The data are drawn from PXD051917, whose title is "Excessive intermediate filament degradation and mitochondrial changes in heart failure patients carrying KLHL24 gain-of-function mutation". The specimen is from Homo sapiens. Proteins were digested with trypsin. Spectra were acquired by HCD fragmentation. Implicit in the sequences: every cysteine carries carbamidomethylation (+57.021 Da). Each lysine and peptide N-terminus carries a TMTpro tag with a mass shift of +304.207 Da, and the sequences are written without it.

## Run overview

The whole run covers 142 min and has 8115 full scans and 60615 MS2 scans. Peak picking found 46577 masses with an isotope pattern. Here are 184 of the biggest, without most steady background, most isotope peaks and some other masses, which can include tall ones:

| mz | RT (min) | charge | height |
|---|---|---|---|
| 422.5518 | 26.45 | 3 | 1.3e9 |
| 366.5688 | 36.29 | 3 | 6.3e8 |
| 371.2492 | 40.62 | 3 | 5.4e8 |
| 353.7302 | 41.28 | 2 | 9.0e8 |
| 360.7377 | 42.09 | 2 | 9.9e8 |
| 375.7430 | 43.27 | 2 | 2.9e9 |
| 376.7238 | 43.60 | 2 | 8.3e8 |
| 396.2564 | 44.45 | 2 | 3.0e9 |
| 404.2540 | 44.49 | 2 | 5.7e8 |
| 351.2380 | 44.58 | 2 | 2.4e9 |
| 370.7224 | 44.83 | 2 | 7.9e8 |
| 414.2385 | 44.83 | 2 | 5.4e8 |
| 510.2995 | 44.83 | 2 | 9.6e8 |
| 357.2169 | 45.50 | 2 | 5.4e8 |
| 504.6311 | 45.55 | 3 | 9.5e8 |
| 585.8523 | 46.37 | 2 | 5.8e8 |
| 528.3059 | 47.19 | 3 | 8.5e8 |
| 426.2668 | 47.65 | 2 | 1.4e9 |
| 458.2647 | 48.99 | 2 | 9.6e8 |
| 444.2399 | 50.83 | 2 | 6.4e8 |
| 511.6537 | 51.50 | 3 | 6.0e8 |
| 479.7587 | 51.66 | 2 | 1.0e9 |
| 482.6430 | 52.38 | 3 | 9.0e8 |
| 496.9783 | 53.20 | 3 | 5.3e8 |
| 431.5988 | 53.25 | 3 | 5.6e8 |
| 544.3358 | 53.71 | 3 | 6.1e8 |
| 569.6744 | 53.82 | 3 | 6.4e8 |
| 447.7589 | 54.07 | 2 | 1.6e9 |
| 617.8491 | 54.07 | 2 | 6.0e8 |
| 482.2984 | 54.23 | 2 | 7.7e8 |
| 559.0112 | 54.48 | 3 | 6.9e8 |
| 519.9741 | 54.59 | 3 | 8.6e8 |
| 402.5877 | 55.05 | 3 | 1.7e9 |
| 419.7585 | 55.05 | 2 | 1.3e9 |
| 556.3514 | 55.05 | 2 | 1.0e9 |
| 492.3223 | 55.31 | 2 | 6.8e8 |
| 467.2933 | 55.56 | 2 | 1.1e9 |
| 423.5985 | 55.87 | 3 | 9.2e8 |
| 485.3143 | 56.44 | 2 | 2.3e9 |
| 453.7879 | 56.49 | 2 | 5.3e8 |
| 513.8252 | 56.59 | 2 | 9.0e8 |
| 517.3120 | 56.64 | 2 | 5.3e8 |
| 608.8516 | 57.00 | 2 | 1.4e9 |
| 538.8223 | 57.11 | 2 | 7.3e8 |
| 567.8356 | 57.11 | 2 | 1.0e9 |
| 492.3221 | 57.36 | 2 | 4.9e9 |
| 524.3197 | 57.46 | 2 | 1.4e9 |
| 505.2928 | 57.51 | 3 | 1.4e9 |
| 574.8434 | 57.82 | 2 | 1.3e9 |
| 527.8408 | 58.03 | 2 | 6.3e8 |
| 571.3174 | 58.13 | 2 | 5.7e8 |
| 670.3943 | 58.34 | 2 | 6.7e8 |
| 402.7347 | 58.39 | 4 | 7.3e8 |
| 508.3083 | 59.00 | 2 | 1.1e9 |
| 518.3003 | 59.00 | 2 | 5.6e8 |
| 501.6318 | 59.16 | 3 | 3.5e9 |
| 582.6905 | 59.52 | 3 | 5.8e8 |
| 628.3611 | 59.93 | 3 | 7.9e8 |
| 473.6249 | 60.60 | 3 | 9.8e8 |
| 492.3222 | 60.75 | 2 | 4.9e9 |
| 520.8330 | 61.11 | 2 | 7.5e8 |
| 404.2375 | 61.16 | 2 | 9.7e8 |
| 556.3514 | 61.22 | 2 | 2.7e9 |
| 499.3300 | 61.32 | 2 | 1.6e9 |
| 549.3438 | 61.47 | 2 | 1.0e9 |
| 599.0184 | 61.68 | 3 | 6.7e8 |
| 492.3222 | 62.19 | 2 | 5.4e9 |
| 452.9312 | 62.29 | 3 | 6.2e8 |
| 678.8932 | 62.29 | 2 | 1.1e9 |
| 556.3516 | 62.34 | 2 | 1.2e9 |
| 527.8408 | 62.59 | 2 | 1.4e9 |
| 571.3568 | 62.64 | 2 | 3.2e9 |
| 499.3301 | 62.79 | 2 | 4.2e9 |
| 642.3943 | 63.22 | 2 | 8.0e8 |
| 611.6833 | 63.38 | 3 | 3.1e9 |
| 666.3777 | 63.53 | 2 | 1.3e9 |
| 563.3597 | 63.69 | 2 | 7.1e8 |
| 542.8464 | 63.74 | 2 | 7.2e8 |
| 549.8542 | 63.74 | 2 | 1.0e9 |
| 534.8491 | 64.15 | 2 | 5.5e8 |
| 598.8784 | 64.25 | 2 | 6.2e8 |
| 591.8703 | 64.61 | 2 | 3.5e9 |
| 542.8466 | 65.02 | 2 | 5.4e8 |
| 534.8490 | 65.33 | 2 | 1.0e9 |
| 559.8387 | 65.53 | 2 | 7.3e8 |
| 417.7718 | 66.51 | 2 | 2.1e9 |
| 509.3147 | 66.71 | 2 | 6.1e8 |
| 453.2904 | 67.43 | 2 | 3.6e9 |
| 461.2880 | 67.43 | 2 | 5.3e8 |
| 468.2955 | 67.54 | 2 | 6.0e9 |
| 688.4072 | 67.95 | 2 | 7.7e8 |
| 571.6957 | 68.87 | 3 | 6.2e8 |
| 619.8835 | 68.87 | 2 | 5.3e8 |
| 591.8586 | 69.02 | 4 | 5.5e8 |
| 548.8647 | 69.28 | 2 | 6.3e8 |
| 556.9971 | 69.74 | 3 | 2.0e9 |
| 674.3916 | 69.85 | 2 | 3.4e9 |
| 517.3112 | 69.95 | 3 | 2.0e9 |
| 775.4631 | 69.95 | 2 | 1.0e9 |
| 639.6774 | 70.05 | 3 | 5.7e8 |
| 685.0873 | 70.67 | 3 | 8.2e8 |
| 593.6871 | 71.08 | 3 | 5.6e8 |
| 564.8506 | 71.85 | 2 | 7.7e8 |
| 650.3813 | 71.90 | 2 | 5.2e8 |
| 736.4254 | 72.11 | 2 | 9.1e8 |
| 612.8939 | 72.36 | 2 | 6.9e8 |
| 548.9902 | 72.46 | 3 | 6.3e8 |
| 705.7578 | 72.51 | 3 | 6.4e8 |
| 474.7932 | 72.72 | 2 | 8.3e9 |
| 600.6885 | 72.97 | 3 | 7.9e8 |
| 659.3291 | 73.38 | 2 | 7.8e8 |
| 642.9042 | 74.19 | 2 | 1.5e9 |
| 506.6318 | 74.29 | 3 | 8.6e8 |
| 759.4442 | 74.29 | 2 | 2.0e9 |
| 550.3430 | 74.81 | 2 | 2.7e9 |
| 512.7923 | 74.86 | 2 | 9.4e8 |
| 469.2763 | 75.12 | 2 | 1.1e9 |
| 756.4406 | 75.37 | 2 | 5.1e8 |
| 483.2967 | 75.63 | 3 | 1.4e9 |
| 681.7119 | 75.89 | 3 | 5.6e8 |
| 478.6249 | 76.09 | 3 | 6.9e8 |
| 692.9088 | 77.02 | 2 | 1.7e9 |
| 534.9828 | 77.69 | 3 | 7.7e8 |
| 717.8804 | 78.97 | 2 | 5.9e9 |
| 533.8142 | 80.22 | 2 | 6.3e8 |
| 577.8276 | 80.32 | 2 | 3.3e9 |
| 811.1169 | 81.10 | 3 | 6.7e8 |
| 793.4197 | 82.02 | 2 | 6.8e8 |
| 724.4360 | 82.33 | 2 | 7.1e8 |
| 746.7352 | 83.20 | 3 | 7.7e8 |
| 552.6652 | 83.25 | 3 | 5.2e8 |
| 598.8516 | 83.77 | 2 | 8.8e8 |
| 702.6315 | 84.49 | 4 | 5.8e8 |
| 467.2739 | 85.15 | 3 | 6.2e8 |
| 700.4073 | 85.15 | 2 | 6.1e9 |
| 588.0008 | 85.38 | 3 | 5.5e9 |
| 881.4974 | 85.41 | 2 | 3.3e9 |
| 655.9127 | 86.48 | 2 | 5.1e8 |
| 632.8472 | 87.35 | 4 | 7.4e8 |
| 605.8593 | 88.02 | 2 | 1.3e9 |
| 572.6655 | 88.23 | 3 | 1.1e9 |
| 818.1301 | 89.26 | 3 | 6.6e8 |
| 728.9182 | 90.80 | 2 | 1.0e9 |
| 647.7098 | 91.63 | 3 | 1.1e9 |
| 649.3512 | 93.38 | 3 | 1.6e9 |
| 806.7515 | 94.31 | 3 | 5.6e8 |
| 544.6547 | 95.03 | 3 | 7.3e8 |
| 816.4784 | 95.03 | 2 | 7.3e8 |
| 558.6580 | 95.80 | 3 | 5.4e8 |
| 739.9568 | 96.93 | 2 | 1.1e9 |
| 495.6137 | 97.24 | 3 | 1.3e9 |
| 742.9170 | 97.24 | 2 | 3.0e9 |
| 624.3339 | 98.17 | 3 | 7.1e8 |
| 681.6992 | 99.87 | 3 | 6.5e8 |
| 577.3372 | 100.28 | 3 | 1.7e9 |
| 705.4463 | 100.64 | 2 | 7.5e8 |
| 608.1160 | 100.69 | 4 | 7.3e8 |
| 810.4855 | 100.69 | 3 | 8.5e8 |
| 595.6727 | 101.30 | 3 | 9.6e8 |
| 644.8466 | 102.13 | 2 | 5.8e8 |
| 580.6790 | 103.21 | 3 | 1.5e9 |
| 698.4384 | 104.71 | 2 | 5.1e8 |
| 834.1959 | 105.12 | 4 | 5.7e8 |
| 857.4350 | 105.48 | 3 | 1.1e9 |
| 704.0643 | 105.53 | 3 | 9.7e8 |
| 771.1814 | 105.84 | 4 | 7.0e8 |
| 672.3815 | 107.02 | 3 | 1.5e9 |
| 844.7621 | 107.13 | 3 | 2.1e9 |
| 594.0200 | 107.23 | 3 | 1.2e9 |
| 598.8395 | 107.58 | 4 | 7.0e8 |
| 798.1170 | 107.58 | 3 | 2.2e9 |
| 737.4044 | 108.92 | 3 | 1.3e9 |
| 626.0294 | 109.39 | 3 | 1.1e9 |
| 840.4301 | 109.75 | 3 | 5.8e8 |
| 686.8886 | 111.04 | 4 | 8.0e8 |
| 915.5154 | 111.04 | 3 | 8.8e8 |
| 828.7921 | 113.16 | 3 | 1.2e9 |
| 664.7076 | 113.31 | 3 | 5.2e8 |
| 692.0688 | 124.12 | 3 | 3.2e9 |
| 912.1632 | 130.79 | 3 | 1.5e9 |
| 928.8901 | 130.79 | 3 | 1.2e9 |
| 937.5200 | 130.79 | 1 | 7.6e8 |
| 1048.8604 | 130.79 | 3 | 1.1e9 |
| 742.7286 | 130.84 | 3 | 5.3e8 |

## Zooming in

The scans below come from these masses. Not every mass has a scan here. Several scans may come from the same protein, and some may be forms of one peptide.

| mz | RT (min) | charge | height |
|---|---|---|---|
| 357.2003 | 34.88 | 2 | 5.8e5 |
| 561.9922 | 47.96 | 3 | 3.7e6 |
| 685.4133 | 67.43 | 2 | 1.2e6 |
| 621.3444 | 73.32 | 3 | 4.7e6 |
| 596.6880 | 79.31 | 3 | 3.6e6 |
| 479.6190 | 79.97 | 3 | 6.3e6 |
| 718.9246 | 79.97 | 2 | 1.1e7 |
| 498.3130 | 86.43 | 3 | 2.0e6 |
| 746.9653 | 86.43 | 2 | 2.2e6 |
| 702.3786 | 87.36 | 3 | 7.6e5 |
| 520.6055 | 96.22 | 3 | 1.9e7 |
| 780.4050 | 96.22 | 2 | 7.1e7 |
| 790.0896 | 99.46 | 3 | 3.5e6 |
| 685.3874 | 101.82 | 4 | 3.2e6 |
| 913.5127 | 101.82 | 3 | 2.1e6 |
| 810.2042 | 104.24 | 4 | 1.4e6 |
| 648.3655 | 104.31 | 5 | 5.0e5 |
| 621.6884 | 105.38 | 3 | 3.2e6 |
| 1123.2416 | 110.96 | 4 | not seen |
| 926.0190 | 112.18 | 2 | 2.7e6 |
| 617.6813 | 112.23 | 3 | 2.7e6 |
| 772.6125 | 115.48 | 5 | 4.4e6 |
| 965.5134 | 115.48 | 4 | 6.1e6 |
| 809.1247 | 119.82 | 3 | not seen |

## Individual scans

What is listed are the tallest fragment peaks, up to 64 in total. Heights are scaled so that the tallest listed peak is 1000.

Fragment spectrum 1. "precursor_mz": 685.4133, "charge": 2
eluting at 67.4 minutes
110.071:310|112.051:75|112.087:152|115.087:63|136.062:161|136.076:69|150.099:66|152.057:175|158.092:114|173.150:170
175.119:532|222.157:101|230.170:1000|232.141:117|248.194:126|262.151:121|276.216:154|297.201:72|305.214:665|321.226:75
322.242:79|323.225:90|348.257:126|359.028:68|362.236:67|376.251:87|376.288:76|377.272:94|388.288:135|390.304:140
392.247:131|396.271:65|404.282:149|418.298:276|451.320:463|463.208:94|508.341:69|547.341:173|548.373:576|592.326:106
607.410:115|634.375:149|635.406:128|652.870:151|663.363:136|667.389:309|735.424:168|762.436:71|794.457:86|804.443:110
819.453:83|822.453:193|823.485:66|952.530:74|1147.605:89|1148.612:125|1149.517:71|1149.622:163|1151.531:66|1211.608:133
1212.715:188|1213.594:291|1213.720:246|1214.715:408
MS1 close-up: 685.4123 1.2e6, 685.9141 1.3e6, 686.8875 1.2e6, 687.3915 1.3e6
Peptide candidates:
#1 LESTSPK | tentative, 50%
#2 IESTSPK | tentative, 50%
The sequence fits with Ile and with Leu.
Peak identities, taking the likeliest candidate:
- y1, 451.320
- y2, 548.373
- y3, 635.406
- y5, 823.485
- y6, 952.530
- b1, 418.298
- b2, 547.341
- b3, 634.375
- b4, 735.424
- b5, 822.453
- b5-H2O, 804.443
- a1, 390.304
- a5, 794.457
- intact tag, 305.214

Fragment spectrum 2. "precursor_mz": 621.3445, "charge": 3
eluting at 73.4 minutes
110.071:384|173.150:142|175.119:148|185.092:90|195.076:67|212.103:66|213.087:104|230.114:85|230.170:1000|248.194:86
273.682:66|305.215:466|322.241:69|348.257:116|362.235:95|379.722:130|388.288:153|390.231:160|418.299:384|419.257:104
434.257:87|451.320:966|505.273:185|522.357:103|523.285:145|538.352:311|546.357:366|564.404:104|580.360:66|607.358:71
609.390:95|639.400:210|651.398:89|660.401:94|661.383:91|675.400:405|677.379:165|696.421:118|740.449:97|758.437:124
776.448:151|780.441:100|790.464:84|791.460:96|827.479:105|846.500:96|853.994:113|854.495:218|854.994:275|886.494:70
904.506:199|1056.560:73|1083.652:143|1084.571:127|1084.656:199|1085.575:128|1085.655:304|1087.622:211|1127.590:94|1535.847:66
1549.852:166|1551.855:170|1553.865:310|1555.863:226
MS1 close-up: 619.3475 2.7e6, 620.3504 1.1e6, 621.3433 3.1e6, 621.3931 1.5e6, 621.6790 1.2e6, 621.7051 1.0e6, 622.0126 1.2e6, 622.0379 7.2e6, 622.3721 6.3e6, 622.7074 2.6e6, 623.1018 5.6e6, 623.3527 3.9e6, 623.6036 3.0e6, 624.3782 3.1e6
Peptide candidates:
#1 LQETQMSTTSK | firm, 99%
Peak identities:
- y1, 451.320
- y2, 538.352
- y3, 639.400
- y4, 740.449
- y5, 827.479
- b1, 418.299
- b2, 546.357
- b3, 675.400
- b4, 776.448
- b5, 904.506
- b4-H2O, 758.437
- b5-H2O, 886.494
- intact tag, 305.215
Apparently also in the isolation window: KAFEEAEK, charge 3, m/z 622.04; its peaks: y2 580.360, y3 651.398, y4 780.441, y6 1056.560, y7 1127.590

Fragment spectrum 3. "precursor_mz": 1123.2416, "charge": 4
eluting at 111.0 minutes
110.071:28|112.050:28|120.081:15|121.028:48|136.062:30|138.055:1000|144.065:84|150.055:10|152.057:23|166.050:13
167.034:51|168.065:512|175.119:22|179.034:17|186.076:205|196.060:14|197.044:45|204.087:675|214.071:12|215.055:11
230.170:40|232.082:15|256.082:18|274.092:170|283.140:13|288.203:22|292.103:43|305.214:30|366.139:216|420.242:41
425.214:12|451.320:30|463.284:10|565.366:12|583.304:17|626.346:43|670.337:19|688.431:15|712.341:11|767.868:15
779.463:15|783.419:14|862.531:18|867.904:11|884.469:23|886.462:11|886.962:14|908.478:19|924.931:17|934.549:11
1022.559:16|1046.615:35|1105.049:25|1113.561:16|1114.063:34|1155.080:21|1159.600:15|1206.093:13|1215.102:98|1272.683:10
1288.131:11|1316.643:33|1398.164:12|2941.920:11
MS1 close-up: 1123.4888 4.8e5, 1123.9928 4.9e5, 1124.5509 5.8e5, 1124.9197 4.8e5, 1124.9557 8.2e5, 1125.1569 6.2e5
Peptide candidates:
#1 DYSLTFGAIN(HexNAc5Hex5Fuc1NeuAc1)QTWSYR picked at isotope +1 | good, 90%
Peak identities:
- y1, 175.119
- y3, 425.214
- y5, 712.341
- b1, 420.242
- b2, 583.304
- b3, 670.337
- b4, 783.419
- b5, 884.469
- b8, 1159.600
- b9, 1272.683
- HexNAc fragment oxonium, 138.055
- HexNAc fragment oxonium, 144.065
- HexNAc-2H2O oxonium, 168.065
- HexNAc-H2O oxonium, 186.076
- HexNAc oxonium, 204.087
- NeuAc-H2O oxonium, 274.092
- NeuAc oxonium, 292.103
- HexHexNAc oxonium, 366.139
- Y0 2+, 1113.561
- Y1 2+, 1215.102
- Y1+Fuc 2+, 1288.131
- Y2 2+, 1316.643
- imm. F, 120.081
- intact tag, 305.214
- Y0 2+ M+1, 1114.063

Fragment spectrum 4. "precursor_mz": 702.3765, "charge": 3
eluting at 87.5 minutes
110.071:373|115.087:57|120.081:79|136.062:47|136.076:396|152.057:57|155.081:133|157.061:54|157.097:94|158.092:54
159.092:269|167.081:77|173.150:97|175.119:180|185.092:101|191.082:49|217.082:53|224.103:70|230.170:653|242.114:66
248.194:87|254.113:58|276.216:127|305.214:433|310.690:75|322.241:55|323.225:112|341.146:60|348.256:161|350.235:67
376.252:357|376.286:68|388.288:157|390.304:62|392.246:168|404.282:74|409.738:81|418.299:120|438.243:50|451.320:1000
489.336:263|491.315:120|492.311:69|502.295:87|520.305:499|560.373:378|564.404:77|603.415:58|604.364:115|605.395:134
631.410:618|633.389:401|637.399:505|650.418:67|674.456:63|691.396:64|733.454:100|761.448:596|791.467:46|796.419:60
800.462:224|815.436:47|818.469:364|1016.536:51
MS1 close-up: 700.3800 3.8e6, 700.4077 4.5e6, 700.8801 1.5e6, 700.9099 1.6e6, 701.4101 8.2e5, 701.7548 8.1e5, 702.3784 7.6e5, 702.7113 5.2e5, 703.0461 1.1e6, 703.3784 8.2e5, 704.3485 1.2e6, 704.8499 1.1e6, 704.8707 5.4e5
Peptide candidates:
#1 SQLQGPSSSEYWK | firm, 99%
Peak identities:
- y1, 451.320
- y2, 637.399
- y3, 800.462
- y5, 1016.536
- b1, 392.246
- b2, 520.305
- b3, 633.389
- b4, 761.448
- b5, 818.469
- y2-NH3 2+, 310.690
- b2-H2O, 502.295
- a2, 492.311
- a3, 605.395
- a4, 733.454
- internal GP, 155.081
- internal PS-CO, 157.097
- internal PS-H2O, 167.081
- internal PS, 185.092
- internal SE, 217.082
- internal GPS-H2O, 224.103
- internal GPS, 242.114
- imm. Y, 136.076
- imm. W, 159.092
- intact tag, 305.214

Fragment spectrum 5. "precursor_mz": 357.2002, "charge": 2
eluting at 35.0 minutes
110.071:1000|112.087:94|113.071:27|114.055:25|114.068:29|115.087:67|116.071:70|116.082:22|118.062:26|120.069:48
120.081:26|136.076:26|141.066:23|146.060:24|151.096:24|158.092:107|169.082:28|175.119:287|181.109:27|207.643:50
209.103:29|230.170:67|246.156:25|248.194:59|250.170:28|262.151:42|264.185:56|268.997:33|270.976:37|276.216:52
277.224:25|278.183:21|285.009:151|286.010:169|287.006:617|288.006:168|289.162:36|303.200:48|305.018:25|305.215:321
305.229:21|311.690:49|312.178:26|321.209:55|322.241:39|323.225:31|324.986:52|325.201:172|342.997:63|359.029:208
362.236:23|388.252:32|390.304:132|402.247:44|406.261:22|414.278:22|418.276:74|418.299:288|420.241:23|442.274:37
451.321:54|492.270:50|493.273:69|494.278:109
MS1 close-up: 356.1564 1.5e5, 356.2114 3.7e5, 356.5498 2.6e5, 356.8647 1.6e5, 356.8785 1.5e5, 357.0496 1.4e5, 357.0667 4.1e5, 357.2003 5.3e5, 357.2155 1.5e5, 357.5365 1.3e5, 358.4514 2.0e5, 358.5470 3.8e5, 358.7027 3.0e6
Peptide candidates: unassigned

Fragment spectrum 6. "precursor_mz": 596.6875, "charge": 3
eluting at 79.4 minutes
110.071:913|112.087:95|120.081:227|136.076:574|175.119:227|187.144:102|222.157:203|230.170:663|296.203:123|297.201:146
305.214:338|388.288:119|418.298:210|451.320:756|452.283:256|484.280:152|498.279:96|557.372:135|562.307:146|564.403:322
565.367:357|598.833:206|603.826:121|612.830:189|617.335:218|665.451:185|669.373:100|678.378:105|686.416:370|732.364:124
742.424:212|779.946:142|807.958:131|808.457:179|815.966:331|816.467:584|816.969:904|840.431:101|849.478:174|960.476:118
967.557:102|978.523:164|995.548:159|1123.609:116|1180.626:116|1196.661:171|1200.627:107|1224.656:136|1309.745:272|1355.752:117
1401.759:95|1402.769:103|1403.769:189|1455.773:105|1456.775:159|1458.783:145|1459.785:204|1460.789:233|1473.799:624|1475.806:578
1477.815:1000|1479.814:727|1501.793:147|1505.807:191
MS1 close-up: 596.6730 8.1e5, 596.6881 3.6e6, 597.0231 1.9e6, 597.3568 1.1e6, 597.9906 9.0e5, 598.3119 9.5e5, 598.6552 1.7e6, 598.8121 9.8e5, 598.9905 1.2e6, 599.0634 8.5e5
Peptide candidates:
#1 IREYEQTLK | firm, 99%
Peak identities:
- y1, 451.320
- y2, 564.403
- y3, 665.451
- b1, 418.298
- b5, 995.548
- b5 2+, 498.279
- b6, 1123.609
- b6 2+, 562.307
- b7, 1224.656
- b7 2+, 612.830
- b8 2+, 669.373
- y7-H2O 2+, 598.833
- b2-NH3, 557.372
- b3-NH3, 686.416
- b4-NH3, 849.478
- b5-NH3, 978.523
- b7-H2O 2+, 603.826
- a5, 967.557
- a7, 1196.661
- imm. R-NH3, 112.087
- imm. Y, 136.076
- intact tag, 305.214

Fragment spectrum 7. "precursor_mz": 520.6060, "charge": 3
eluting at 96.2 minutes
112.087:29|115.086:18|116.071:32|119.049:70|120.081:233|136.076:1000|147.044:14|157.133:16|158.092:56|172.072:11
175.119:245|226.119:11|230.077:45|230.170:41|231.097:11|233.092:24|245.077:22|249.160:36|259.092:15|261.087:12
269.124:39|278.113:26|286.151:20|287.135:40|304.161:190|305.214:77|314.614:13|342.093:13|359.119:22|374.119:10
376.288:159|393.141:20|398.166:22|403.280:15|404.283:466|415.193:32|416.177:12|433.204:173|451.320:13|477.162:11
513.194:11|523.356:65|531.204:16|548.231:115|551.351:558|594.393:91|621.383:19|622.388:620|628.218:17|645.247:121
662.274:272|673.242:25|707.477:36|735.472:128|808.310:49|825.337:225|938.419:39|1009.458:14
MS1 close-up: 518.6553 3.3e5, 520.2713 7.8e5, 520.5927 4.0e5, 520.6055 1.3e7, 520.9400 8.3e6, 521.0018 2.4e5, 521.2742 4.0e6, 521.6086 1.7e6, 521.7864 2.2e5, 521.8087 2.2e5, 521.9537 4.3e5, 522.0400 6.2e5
Peptide candidates:
#1 VFALYNDEER | firm, 99%
Peak identities:
- y1, 175.119
- y2, 304.161
- y3, 433.204
- y4, 548.231
- y5, 662.274
- y6, 825.337
- y7, 938.419
- y8, 1009.458
- b1, 404.283
- b2, 551.351
- b3, 622.388
- b4, 735.472
- y1-NH3, 158.092
- y2-H2O, 286.151
- y2-NH3, 287.135
- y3-H2O, 415.193
- y3-NH3, 416.177
- y4-NH3, 531.204
- y5-NH3, 645.247
- y6-NH3, 808.310
- a1, 376.288
- a2, 523.356
- a3, 594.393
- a4, 707.477
- internal ND, 230.077
- internal EE-CO, 231.097
- internal DE, 245.077
- internal EE, 259.092
- internal YN, 278.113
- internal NDE, 359.119
- internal DEE, 374.119
- internal YND, 393.141
- imm. R-NH3, 112.087
- imm. F, 120.081
- imm. Y, 136.076
- intact tag, 305.214

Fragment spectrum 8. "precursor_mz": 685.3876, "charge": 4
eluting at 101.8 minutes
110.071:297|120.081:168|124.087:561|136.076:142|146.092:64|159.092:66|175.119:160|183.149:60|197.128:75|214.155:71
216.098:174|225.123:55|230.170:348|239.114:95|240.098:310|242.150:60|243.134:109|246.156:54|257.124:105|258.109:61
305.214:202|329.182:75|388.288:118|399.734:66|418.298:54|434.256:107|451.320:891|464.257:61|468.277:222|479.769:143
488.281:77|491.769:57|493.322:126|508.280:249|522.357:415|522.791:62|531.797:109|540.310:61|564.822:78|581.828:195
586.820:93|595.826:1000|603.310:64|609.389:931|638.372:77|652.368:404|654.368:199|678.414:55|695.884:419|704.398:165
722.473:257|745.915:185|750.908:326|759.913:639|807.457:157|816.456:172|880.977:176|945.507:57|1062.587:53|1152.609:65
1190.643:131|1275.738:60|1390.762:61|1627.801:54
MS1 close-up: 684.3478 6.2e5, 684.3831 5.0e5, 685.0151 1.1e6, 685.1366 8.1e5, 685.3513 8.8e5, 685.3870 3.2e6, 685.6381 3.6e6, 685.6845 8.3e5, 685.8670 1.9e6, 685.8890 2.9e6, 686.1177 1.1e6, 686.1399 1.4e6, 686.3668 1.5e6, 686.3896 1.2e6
Peptide candidates:
#1 LRENSASQISQLEQQLSAK | firm, 99%
Peak identities:
- y1, 451.320
- y2, 522.357
- y3, 609.389
- y4, 722.473
- b1, 418.298
- b6 2+, 488.281
- b7, 1062.587
- b7 2+, 531.797
- b8, 1190.643
- b8 2+, 595.826
- b9 2+, 652.368
- b10, 1390.762
- b10 2+, 695.884
- b11 2+, 759.913
- b12 2+, 816.456
- b13 2+, 880.977
- y18-NH3 2+, 1152.609
- b6-NH3 2+, 479.769
- b7-H2O 2+, 522.791
- b8-H2O 2+, 586.820
- b11-H2O 2+, 750.908
- b12-H2O 2+, 807.457
- internal QI-CO, 214.155
- internal SQ, 216.098
- internal LE-H2O, 225.123
- internal EQ-H2O, 240.098
- internal QI, 242.150
- internal LE, 243.134
- internal QQ, 257.124
- internal EQ, 258.109
- internal SQI, 329.182
- intact tag, 305.214

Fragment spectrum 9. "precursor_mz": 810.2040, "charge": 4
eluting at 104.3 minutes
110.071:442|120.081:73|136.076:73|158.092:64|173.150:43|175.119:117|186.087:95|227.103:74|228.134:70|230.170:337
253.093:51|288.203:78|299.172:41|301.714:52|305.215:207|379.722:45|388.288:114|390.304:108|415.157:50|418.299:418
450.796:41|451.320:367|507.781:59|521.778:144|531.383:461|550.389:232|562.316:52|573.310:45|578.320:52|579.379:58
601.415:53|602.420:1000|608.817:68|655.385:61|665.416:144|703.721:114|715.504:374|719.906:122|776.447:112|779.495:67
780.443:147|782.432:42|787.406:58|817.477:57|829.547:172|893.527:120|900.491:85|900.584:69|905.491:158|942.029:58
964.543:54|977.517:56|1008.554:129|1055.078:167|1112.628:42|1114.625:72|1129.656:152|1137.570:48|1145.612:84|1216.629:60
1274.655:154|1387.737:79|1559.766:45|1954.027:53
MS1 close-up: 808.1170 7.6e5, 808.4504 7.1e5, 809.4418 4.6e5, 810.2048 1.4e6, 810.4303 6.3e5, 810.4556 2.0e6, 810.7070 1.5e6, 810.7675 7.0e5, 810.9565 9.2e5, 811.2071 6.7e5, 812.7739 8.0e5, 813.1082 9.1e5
Peptide candidates:
#1 LIAINANDPEASKFHDIDDVK | firm, 99%
Peak identities:
- y1, 451.320
- y2, 550.389
- y3, 665.416
- y4, 780.443
- y5, 893.527
- y6, 1008.554
- y7, 1145.612
- y7 2+, 573.310
- y11 2+, 942.029
- y13 2+, 1055.078
- y13 3+, 703.721
- b1, 418.299
- b2, 531.383
- b3, 602.420
- b4, 715.504
- b5, 829.547
- b6, 900.584
- b8, 1129.656
- b16 3+, 782.432
- b8-NH3, 1112.628
- a1, 390.304
- internal NA-CO, 158.092
- internal NA, 186.087
- internal PE, 227.103
- internal IN, 228.134
- internal HD, 253.093
- internal AIN, 299.172
- internal NAND, 415.157
- internal PEASK, 817.477
- internal PEASKF, 964.543
- imm. H, 110.071
- imm. F, 120.081
- intact tag, 305.215

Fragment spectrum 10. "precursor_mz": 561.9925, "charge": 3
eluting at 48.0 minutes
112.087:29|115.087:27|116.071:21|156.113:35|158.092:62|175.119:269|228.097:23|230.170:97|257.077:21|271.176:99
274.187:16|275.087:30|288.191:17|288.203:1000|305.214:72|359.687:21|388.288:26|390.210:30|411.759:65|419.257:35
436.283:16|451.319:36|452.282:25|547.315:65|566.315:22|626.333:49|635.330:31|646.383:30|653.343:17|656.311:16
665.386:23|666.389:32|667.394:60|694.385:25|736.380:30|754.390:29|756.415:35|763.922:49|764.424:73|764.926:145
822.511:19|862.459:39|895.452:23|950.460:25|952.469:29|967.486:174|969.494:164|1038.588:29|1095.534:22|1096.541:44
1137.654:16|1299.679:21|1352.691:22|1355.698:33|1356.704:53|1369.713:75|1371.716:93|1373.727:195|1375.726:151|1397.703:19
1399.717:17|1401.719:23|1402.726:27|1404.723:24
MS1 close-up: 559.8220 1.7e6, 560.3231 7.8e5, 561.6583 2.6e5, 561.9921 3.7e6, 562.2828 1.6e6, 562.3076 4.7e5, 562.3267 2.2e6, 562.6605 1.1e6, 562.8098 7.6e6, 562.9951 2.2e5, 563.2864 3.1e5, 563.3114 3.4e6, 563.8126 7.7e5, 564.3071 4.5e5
Peptide candidates:
#1 NQVTDTNRK | good, 90%
Peak identities:
- y1, 451.319
- y4, 822.511
- y4 2+, 411.759
- y6, 1038.588
- y7, 1137.654
- b1, 419.257
- b2, 547.315
- b3, 646.383
- b5, 862.459
- imm. R-NH3, 112.087
- intact tag, 305.214

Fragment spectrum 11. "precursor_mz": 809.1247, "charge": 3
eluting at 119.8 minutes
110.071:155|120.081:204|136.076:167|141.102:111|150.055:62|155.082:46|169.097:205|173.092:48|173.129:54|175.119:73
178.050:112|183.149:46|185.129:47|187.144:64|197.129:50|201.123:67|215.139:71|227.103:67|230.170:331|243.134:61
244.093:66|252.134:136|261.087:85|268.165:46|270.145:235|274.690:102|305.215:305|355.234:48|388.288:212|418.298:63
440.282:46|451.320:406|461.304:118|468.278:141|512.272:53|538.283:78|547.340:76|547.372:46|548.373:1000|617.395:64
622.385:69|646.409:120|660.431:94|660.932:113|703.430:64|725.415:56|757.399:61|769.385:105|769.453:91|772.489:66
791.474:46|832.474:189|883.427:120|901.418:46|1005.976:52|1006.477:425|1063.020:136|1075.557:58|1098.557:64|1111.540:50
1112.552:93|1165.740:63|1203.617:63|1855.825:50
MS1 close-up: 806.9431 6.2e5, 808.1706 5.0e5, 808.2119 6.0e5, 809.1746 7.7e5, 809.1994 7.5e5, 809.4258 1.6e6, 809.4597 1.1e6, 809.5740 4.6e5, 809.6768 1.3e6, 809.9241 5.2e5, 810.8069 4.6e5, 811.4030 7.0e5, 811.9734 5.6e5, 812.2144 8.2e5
Peptide candidates:
#1 LEVGENEQIVQIFGNK | firm, 99%
Peak identities:
- y1, 451.320
- y3, 622.385
- y4, 769.453
- b1, 418.298
- b2, 547.340
- b3, 646.409
- b4, 703.430
- b5, 832.474
- b7, 1075.557
- b8, 1203.617
- imm. F, 120.081
- intact tag, 305.215

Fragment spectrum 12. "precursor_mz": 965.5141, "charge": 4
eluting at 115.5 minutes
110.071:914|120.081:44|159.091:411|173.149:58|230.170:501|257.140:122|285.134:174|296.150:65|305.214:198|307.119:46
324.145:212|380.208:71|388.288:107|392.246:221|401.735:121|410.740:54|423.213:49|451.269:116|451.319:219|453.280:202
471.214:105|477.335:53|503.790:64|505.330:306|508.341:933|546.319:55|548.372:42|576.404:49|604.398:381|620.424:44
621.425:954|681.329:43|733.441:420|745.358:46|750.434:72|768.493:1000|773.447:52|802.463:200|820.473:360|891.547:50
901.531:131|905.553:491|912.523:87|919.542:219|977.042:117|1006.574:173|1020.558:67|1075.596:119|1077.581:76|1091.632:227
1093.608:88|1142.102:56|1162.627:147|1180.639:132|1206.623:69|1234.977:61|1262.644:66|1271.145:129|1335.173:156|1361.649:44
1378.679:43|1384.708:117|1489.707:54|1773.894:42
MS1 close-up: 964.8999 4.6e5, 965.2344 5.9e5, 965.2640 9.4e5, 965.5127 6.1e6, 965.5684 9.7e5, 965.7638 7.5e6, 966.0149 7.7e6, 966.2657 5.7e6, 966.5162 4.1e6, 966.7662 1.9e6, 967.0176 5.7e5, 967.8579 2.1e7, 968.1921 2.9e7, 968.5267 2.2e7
Peptide candidates:
#1 SLVESVSSSPNKESNEEEQVWHFLGK | firm, 99%
Peak identities:
- y1, 451.319
- y2, 508.341
- y3, 621.425
- y4, 768.493
- y5, 905.553
- y5 2+, 453.280
- y6, 1091.632
- y6 2+, 546.319
- b1, 392.246
- b2, 505.330
- b3, 604.398
- b4, 733.441
- b5, 820.473
- b6, 919.542
- b7, 1006.574
- b8, 1093.608
- b9, 1180.639
- b12 2+, 912.523
- b13 2+, 977.042
- b14 2+, 1020.558
- b15 2+, 1077.581
- b16 2+, 1142.102
- b17 2+, 1206.623
- b18 2+, 1271.145
- b19 2+, 1335.173
- b20 2+, 1384.708
- b5-H2O, 802.463
- b6-H2O, 901.531
- b8-H2O, 1075.596
- b9-H2O, 1162.627
- a2, 477.335
- a3, 576.404
- a6, 891.547
- internal HF-CO, 257.140
- internal HF, 285.134
- internal WH-CO, 296.150
- internal WH, 324.145
- internal VWH, 423.213
- internal WHF, 471.214
- internal PNKE, 773.447
- imm. H, 110.071
- imm. F, 120.081
- imm. W, 159.091
- intact tag, 305.214

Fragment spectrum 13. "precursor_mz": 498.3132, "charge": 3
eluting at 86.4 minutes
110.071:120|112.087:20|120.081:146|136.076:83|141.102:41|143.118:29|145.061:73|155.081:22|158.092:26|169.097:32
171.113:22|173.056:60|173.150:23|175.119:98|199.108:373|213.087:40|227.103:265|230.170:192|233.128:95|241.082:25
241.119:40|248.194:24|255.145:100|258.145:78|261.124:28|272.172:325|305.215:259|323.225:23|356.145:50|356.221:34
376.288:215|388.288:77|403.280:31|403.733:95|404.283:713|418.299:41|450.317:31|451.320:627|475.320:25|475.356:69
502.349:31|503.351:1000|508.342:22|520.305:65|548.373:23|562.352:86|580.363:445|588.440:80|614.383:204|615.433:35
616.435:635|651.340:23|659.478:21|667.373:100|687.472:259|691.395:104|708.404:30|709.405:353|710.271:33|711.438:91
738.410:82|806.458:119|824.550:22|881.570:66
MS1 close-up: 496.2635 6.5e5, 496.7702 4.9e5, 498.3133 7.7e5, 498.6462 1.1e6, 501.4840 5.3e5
Peptide candidates:
#1 VVLAPEEK | firm, 99%
Peak identities:
- y1, 451.320
- y2, 580.363
- y3, 709.405
- y4, 806.458
- y4 2+, 403.733
- b1, 404.283
- b2, 503.351
- b3, 616.435
- b4, 687.472
- y2-H2O, 562.352
- y3-H2O, 691.395
- a1, 376.288
- a2, 475.356
- a3, 588.440
- a4, 659.478
- internal AP-CO, 141.102
- internal AP, 169.097
- internal PE-CO, 199.108
- internal PE, 227.103
- internal PEE, 356.145
- intact tag, 305.215

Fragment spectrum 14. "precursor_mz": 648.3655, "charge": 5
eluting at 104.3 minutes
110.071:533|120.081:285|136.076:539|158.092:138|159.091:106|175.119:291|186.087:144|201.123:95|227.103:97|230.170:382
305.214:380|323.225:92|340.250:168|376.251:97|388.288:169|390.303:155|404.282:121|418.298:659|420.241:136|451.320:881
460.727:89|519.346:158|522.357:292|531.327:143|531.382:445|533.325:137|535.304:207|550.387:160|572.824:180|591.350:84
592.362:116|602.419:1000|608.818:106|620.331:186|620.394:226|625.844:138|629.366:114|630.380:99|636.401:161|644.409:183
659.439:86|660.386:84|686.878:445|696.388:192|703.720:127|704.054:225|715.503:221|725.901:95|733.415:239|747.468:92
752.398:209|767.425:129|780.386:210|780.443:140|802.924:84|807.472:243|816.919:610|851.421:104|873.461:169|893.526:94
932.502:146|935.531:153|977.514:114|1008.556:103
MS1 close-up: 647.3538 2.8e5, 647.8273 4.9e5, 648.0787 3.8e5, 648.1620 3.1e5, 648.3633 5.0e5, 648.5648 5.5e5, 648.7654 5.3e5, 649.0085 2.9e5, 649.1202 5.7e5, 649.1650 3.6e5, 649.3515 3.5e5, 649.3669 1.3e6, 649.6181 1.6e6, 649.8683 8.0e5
Same neutral mass as scan 9, at another charge and at about the same time. Recurring here: that scan's b3, b4, y1, y2, y4, y5, y6 and y13 3+.
Peptide candidates:
#1 LIAINANDPEASKFHDIDDVK | firm, 99%
Peak identities:
- y1, 451.320
- y2, 550.387
- y4, 780.443
- y5, 893.526
- y6, 1008.556
- y13 3+, 703.720
- b1, 418.298
- b2, 531.382
- b3, 602.419
- b4, 715.503
- a1, 390.303
- imm. H, 110.071
- imm. F, 120.081
- intact tag, 305.214
- y13 3+ M+1, 704.054

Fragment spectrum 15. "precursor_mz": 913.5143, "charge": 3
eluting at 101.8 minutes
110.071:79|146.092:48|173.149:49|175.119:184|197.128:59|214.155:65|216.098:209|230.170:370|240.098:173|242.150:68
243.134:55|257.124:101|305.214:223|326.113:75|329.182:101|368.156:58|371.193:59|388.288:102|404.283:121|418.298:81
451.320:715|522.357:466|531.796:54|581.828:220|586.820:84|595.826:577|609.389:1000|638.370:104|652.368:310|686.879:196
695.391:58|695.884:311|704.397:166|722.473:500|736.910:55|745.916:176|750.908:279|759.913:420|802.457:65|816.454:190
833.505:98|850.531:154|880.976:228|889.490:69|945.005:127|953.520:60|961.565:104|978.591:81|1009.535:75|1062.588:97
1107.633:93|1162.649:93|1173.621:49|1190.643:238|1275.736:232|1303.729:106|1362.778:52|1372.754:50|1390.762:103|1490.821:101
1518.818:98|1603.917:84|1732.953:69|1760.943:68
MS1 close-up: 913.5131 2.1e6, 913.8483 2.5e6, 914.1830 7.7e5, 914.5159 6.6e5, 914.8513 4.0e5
Same neutral mass as scan 8, at another charge and at about the same time. Recurring here: that scan's b10 2+, b11 2+, b12 2+, b13 2+, y1, y2, y3 and y4.
Peptide candidates:
#1 LRENSASQISQLEQQLSAK | firm, 99%
Peak identities:
- y1, 451.320
- y2, 522.357
- y3, 609.389
- y4, 722.473
- y5, 850.531
- y6, 978.591
- y7, 1107.633
- b1, 418.298
- b7, 1062.588
- b7 2+, 531.796
- b8, 1190.643
- b8 2+, 595.826
- b9, 1303.729
- b9 2+, 652.368
- b10, 1390.762
- b10 2+, 695.884
- b11, 1518.818
- b11 2+, 759.913
- b12 2+, 816.454
- b13, 1760.943
- b13 2+, 880.976
- b14 2+, 945.005
- y5-NH3, 833.505
- y6-NH3, 961.565
- b8-NH3, 1173.621
- b8-H2O 2+, 586.820
- b10-H2O, 1372.754
- b10-H2O 2+, 686.879
- b11-H2O 2+, 750.908
- a8, 1162.649
- a9, 1275.736
- a11, 1490.821
- a13, 1732.953
- internal QI-CO, 214.155
- internal SQ, 216.098
- internal QI, 242.150
- internal LE, 243.134
- internal QQ, 257.124
- internal SQI, 329.182
- internal QLE, 371.193
- intact tag, 305.214

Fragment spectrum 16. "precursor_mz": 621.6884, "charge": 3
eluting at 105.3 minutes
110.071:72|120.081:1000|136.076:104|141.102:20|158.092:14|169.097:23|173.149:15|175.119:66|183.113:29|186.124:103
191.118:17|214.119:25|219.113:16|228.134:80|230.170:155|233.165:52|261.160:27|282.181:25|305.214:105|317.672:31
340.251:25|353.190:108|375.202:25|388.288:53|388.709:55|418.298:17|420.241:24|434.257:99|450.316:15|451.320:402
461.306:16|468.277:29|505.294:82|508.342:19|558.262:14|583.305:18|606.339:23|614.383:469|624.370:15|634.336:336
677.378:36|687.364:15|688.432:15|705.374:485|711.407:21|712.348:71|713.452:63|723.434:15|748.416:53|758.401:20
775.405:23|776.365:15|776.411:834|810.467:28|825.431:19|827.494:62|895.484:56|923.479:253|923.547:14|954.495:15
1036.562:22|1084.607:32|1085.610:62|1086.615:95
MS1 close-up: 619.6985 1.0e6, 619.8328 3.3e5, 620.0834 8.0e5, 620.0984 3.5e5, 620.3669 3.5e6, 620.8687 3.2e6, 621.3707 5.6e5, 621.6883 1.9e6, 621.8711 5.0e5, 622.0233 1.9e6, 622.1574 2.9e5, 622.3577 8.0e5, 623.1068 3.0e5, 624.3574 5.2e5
Peptide candidates:
#1 EAEAAFLNVYK | firm, 99%
Peak identities:
- y1, 451.320
- y2, 614.383
- y3, 713.452
- y4, 827.494
- b1, 434.257
- b2, 505.294
- b3, 634.336
- b4, 705.374
- b5, 776.411
- b6, 923.479
- b7, 1036.562
- y4-NH3, 810.467
- y5-NH3, 923.547
- b4-H2O, 687.364
- b5-H2O, 758.401
- a3, 606.339
- a4, 677.378
- a5, 748.416
- a6, 895.484
- internal NV-CO, 186.124
- internal AF-CO, 191.118
- internal NV, 214.119
- internal AF, 219.113
- internal LN, 228.134
- internal FL-CO, 233.165
- internal FL, 261.160
- internal FLN, 375.202
- imm. F, 120.081
- imm. Y, 136.076
- intact tag, 305.214

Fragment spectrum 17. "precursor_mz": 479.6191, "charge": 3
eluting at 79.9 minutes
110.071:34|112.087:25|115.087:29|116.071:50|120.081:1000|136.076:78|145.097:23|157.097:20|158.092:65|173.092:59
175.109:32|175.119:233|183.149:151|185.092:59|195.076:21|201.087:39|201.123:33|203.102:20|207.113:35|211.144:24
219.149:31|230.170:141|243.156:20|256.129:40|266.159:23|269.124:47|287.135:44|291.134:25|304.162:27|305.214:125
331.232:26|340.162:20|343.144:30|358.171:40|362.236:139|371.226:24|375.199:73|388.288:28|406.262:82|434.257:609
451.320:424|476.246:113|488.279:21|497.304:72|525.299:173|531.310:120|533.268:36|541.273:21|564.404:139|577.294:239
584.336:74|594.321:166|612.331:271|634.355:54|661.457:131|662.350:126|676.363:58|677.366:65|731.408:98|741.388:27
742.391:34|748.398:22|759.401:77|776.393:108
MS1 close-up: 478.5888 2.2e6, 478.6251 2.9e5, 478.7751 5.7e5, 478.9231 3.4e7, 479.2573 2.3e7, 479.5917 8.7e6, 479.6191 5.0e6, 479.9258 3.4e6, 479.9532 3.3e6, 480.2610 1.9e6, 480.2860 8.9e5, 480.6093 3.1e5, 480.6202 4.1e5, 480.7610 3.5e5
Peptide candidates:
#1 EPMNPIK | firm, 99%
Peak identities:
- y1, 451.320
- y2, 564.404
- y3, 661.457
- y3 2+, 331.232
- b1, 434.257
- b2, 531.310
- b3, 662.350
- b4, 776.393
- a1, 406.262
- a3, 634.355
- a4, 748.398
- internal PMN, 343.144
- intact tag, 305.214
Apparently also in the isolation window: GYSFVTTAER, charge 3, m/z 478.92; its peaks: y1 175.119, y2 304.162, y3 375.199, y4 476.246, b2 525.299, y5 577.294, b3 612.331, y6 676.363, b4 759.401

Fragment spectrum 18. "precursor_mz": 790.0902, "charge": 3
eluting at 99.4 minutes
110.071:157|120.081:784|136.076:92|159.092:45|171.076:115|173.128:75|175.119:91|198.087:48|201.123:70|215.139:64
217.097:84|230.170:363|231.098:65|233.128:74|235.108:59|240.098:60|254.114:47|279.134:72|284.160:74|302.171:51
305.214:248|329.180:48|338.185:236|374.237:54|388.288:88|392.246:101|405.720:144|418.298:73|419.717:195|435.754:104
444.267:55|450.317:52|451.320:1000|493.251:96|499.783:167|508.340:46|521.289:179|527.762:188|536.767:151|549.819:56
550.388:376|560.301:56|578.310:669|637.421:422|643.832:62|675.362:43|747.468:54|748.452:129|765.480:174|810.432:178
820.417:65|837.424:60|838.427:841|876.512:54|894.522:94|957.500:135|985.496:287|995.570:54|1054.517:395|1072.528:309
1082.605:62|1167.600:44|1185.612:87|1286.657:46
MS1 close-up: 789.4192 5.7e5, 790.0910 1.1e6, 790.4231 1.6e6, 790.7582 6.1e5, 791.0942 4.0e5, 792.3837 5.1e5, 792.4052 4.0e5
Peptide candidates:
#1 SEGPYFSLTSTEQSVK | firm, 99%
Peak identities:
- y1, 451.320
- y2, 550.388
- y3, 637.421
- y4, 765.480
- y5, 894.522
- y6, 995.570
- y7, 1082.605
- b1, 392.246
- b2, 521.289
- b3, 578.310
- b4, 675.362
- b5, 838.427
- b6, 985.496
- b7, 1072.528
- b8, 1185.612
- b9, 1286.657
- y4-H2O, 747.468
- y4-NH3, 748.452
- y4-H2O 2+, 374.237
- y5-H2O, 876.512
- b3-H2O, 560.301
- b5-H2O, 820.417
- b7-H2O, 1054.517
- b8-H2O, 1167.600
- a5, 810.432
- a6, 957.500
- internal SL-CO, 173.128
- internal SL, 201.123
- internal LT, 215.139
- internal FS-H2O, 217.097
- internal TE, 231.098
- internal FS, 235.108
- internal SLT-H2O, 284.160
- internal SLT, 302.171
- imm. F, 120.081
- imm. Y, 136.076
- intact tag, 305.214

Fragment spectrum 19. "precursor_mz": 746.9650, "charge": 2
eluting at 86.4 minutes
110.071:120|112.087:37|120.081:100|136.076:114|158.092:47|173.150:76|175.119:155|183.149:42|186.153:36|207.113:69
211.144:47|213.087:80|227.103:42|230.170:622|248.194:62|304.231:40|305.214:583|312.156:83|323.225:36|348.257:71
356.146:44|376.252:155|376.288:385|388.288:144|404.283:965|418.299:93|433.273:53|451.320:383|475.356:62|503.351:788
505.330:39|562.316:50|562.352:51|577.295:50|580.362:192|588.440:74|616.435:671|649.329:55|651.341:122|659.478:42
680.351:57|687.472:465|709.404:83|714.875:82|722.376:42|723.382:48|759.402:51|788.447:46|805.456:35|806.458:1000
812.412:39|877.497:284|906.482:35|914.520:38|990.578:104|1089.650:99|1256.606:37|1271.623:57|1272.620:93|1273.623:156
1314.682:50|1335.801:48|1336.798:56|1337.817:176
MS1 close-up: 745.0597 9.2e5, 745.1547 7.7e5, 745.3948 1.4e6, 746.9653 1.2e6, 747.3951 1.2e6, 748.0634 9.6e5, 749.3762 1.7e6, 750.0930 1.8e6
The same neutral mass as scan 13, at another charge and at about the same time. Shared peaks include scan 13's b1, b2, b3, b4, y1, y2, y3 and y4.
Peptide candidates:
#1 VVLAPEEK | firm, 99%
Peak identities:
- y1, 451.320
- y2, 580.362
- y3, 709.404
- y4, 806.458
- y5, 877.497
- y6, 990.578
- y7, 1089.650
- b1, 404.283
- b2, 503.351
- b3, 616.435
- b4, 687.472
- y2-H2O, 562.352
- y4-H2O, 788.447
- a1, 376.288
- a2, 475.356
- a3, 588.440
- a4, 659.478
- internal PE, 227.103
- internal PEE, 356.146
- intact tag, 305.214

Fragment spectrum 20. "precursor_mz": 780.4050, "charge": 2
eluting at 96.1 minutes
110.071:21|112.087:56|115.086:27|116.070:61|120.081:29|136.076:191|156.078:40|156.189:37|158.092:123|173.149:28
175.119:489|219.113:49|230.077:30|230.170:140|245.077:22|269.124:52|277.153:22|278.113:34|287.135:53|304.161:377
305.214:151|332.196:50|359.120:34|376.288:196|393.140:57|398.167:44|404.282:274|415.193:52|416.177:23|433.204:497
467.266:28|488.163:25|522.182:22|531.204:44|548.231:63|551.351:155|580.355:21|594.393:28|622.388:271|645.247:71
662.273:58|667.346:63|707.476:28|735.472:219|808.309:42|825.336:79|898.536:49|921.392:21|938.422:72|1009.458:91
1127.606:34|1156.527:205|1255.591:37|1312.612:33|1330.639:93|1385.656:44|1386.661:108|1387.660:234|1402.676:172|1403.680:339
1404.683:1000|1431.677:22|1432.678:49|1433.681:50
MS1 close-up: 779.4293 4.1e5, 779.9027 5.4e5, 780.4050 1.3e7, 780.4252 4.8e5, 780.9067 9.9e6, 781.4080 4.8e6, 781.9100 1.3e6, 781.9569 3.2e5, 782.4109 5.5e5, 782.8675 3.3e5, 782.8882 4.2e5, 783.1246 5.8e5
Same neutral mass as scan 7, at another charge and at about the same time. The peaks in common include that scan's y1, y2, y3, y4, y5, y6, y7 and y8.
Peptide candidates:
#1 VFALYNDEER | firm, 99%
Peak identities:
- y1, 175.119
- y2, 304.161
- y3, 433.204
- y4, 548.231
- y5, 662.273
- y6, 825.336
- y7, 938.422
- y8, 1009.458
- y9, 1156.527
- b1, 404.282
- b2, 551.351
- b3, 622.388
- b4, 735.472
- b5, 898.536
- b7, 1127.606
- y1-NH3, 158.092
- y2-NH3, 287.135
- y3-H2O, 415.193
- y3-NH3, 416.177
- y4-NH3, 531.204
- y5-NH3, 645.247
- y6-NH3, 808.309
- y7-NH3, 921.392
- a1, 376.288
- a3, 594.393
- a4, 707.476
- internal FA, 219.113
- internal ND, 230.077
- internal DE, 245.077
- internal LY, 277.153
- internal YN, 278.113
- internal FAL, 332.196
- internal NDE, 359.120
- internal YND, 393.140
- internal NDEE, 488.163
- internal YNDE, 522.182
- imm. R-NH3, 112.087
- imm. F, 120.081
- imm. Y, 136.076
- intact tag, 305.214

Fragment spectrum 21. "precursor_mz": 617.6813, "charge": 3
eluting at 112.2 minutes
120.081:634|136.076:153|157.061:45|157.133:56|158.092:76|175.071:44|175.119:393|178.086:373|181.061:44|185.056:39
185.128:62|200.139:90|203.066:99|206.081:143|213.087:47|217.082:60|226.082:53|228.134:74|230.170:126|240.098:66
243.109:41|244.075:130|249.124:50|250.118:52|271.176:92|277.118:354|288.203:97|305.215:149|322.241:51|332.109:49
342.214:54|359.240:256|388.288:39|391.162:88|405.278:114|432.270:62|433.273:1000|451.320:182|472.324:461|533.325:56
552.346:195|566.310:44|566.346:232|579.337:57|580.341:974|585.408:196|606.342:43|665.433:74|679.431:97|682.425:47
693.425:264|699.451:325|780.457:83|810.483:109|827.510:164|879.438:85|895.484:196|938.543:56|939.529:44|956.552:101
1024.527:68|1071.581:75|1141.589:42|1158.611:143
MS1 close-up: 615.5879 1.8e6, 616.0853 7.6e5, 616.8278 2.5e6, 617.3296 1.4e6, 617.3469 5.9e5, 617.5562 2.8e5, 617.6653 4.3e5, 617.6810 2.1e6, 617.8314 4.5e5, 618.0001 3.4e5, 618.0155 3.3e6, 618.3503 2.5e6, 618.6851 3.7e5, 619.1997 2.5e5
Peptide candidates:
#1 QFLSDEQNILALR | firm, 99%
Peak identities:
- y1, 175.119
- y2, 288.203
- y3, 359.240
- y4, 472.324
- y5, 585.408
- y6, 699.451
- y7, 827.510
- y8, 956.552
- y9, 1071.581
- y10, 1158.611
- b1, 433.273
- b2, 580.341
- b3, 693.425
- b4, 780.457
- b5, 895.484
- b6, 1024.527
- y1-NH3, 158.092
- y2-NH3, 271.176
- y3-NH3, 342.214
- y6-NH3, 682.425
- y7-NH3, 810.483
- y8-H2O, 938.543
- y8-NH3, 939.529
- y10-NH3, 1141.589
- a1, 405.278
- a2, 552.346
- a3, 665.433
- internal LA-CO, 157.133
- internal SD-CO, 175.071
- internal SD-H2O, 185.056
- internal LA, 185.128
- internal NI-CO, 200.139
- internal SD, 203.066
- internal NI, 228.134
- internal QN, 243.109
- internal SDE, 332.109
- imm. F, 120.081
- intact tag, 305.215

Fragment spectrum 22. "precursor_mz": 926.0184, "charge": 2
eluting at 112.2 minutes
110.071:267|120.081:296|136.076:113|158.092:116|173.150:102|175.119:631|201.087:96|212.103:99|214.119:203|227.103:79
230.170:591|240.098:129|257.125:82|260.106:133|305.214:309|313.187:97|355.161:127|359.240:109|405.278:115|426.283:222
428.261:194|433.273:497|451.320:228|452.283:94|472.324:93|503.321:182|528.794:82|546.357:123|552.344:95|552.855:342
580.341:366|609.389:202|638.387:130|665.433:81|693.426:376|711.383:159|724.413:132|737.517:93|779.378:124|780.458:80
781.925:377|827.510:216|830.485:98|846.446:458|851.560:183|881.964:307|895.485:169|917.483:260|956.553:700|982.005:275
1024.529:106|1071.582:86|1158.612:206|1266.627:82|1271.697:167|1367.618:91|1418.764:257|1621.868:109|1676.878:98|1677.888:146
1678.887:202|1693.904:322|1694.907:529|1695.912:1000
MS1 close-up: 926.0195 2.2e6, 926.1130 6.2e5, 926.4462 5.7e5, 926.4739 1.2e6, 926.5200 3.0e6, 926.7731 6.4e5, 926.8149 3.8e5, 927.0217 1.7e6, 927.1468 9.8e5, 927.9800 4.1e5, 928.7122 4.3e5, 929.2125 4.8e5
The same neutral mass as scan 21, in a different charge state and at about the same time. The peaks in common include that scan's b6, y1, y3, y4, y7, y8, y9 and y10.
Peptide candidates:
#1 QFLSDEQNILALR | firm, 99%
Peak identities:
- y1, 175.119
- y3, 359.240
- y4, 472.324
- y7, 827.510
- y8, 956.553
- y9, 1071.582
- y10, 1158.612
- y11, 1271.697
- y12, 1418.764
- b1, 433.273
- b2, 580.341
- b3, 693.426
- b4, 780.458
- b5, 895.485
- b6, 1024.529
- b8, 1266.627
- y1-NH3, 158.092
- a1, 405.278
- a2, 552.344
- a3, 665.433
- imm. F, 120.081
- intact tag, 305.214

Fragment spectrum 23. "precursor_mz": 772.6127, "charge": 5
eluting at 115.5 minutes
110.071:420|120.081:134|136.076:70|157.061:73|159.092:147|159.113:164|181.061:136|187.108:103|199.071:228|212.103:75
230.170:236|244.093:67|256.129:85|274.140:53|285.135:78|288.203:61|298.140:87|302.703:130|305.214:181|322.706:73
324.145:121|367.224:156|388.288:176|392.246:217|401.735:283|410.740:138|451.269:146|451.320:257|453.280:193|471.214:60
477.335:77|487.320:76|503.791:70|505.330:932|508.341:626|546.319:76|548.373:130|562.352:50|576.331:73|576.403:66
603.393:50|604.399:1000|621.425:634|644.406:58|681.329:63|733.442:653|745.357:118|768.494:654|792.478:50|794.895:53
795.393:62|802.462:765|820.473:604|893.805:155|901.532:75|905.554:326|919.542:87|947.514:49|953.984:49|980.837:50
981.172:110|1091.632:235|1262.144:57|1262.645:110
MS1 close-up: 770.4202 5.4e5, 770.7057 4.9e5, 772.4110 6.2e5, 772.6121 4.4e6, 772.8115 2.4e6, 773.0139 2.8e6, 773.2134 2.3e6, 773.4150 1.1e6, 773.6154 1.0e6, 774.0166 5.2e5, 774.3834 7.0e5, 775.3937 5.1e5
Same neutral mass as scan 12, in a different charge state and at about the same time. The peaks in common include that scan's y1, y2, y3, y4, y5, y5 2+, y6 and y6 2+.
Peptide candidates:
#1 SLVESVSSSPNKESNEEEQVWHFLGK | firm, 99%
Peak identities:
- y1, 451.320
- y2, 508.341
- y3, 621.425
- y4, 768.494
- y5, 905.554
- y5 2+, 453.280
- y6, 1091.632
- y6 2+, 546.319
- y13 2+, 953.984
- y17 3+, 893.805
- y20 3+, 980.837
- b1, 392.246
- b2, 505.330
- b3, 604.399
- b4, 733.442
- b5, 820.473
- b6, 919.542
- y3-NH3 2+, 302.703
- b2-H2O, 487.320
- b5-H2O, 802.462
- b6-H2O, 901.532
- b18-H2O 2+, 1262.144
- a2, 477.335
- a3, 576.403
- a5, 792.478
- internal SV-CO, 159.113
- internal SV, 187.108
- internal PN, 212.103
- internal NE, 244.093
- internal SVS-H2O, 256.129
- internal SVS, 274.140
- internal HF, 285.135
- internal WH, 324.145
- internal WHF, 471.214
- internal KE, 562.352
- internal PNK, 644.406
- imm. H, 110.071
- imm. F, 120.081
- imm. W, 159.092
- intact tag, 305.214
- y20 3+ M+1, 981.172
- b18-H2O 2+ M+1, 1262.645

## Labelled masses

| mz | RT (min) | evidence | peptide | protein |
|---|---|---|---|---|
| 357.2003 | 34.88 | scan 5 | unknown | - |
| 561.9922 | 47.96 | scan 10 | NQVTDTNRK | EXOC6B |
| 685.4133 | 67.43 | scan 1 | LESTSPK (I or L uncertain) | EXOC6B (or a close relative) |
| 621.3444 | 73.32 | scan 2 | LQETQMSTTSK | CUX1 |
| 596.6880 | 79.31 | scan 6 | IREYEQTLK | CUX1 |
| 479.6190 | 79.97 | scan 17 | EPMNPIK | PPA2 |
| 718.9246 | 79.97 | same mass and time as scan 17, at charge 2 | EPMNPIK | PPA2 |
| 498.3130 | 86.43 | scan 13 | VVLAPEEK | CUX1 (or a close relative) |
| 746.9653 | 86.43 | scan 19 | VVLAPEEK | CUX1 (or a close relative) |
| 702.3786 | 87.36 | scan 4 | SQLQGPSSSEYWK | CUX1 |
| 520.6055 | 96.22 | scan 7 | VFALYNDEER | NID2 |
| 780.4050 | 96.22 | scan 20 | VFALYNDEER | NID2 |
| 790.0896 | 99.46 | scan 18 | SEGPYFSLTSTEQSVK | NID2 |
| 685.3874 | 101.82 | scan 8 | LRENSASQISQLEQQLSAK | CUX1 |
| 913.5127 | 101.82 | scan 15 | LRENSASQISQLEQQLSAK | CUX1 |
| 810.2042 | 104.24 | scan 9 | LIAINANDPEASKFHDIDDVK | PPA2 |
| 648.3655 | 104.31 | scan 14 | LIAINANDPEASKFHDIDDVK | PPA2 |
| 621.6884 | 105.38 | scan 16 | EAEAAFLNVYK | CUX1 |
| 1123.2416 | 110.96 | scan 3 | DYSLTFGAIN(HexNAc5Hex5Fuc1NeuAc1)QTWSYR picked at isotope +1 | NID2 |
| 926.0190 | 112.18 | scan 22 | QFLSDEQNILALR | CUX1 |
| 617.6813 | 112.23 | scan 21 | QFLSDEQNILALR | CUX1 |
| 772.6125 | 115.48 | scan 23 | SLVESVSSSPNKESNEEEQVWHFLGK | PPA2 |
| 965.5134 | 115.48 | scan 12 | SLVESVSSSPNKESNEEEQVWHFLGK | PPA2 |
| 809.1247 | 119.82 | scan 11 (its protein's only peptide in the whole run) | LEVGENEQIVQIFGNK | ARID4A (rests on one peptide) |

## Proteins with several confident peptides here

- Scans 1 and 10: 2 peptides of Exocyst complex component 6B (EXOC6B, Q9Y2D4). These scans cover residues 94-102 and 258-264 of its 811 residues. 1 of the peptides could also come from a close relative.
- Scans 2, 4, 6, 8, 13, 15, 16, 19, 21 and 22: 7 peptides of Homeobox protein cut-like 1 (CUX1, P39880). These scans cover residues 73-83, 146-154, 179-189, 316-334, 612-624, 868-880 and 1249-1256 of its 1505 residues. 1 of the peptides could also come from a close relative.
- Scans 3, 7, 18 and 20: 3 peptides of Nidogen-2 (NID2, Q14112). These scans cover residues 237-252, 684-699 and 729-738 of its 1375 residues.
- Scans 9, 12, 14, 17 and 23: 3 peptides of Inorganic pyrophosphatase 2, mitochondrial (PPA2, Q9H2U2). These scans cover residues 112-118, 204-224 and 309-334 of its 334 residues.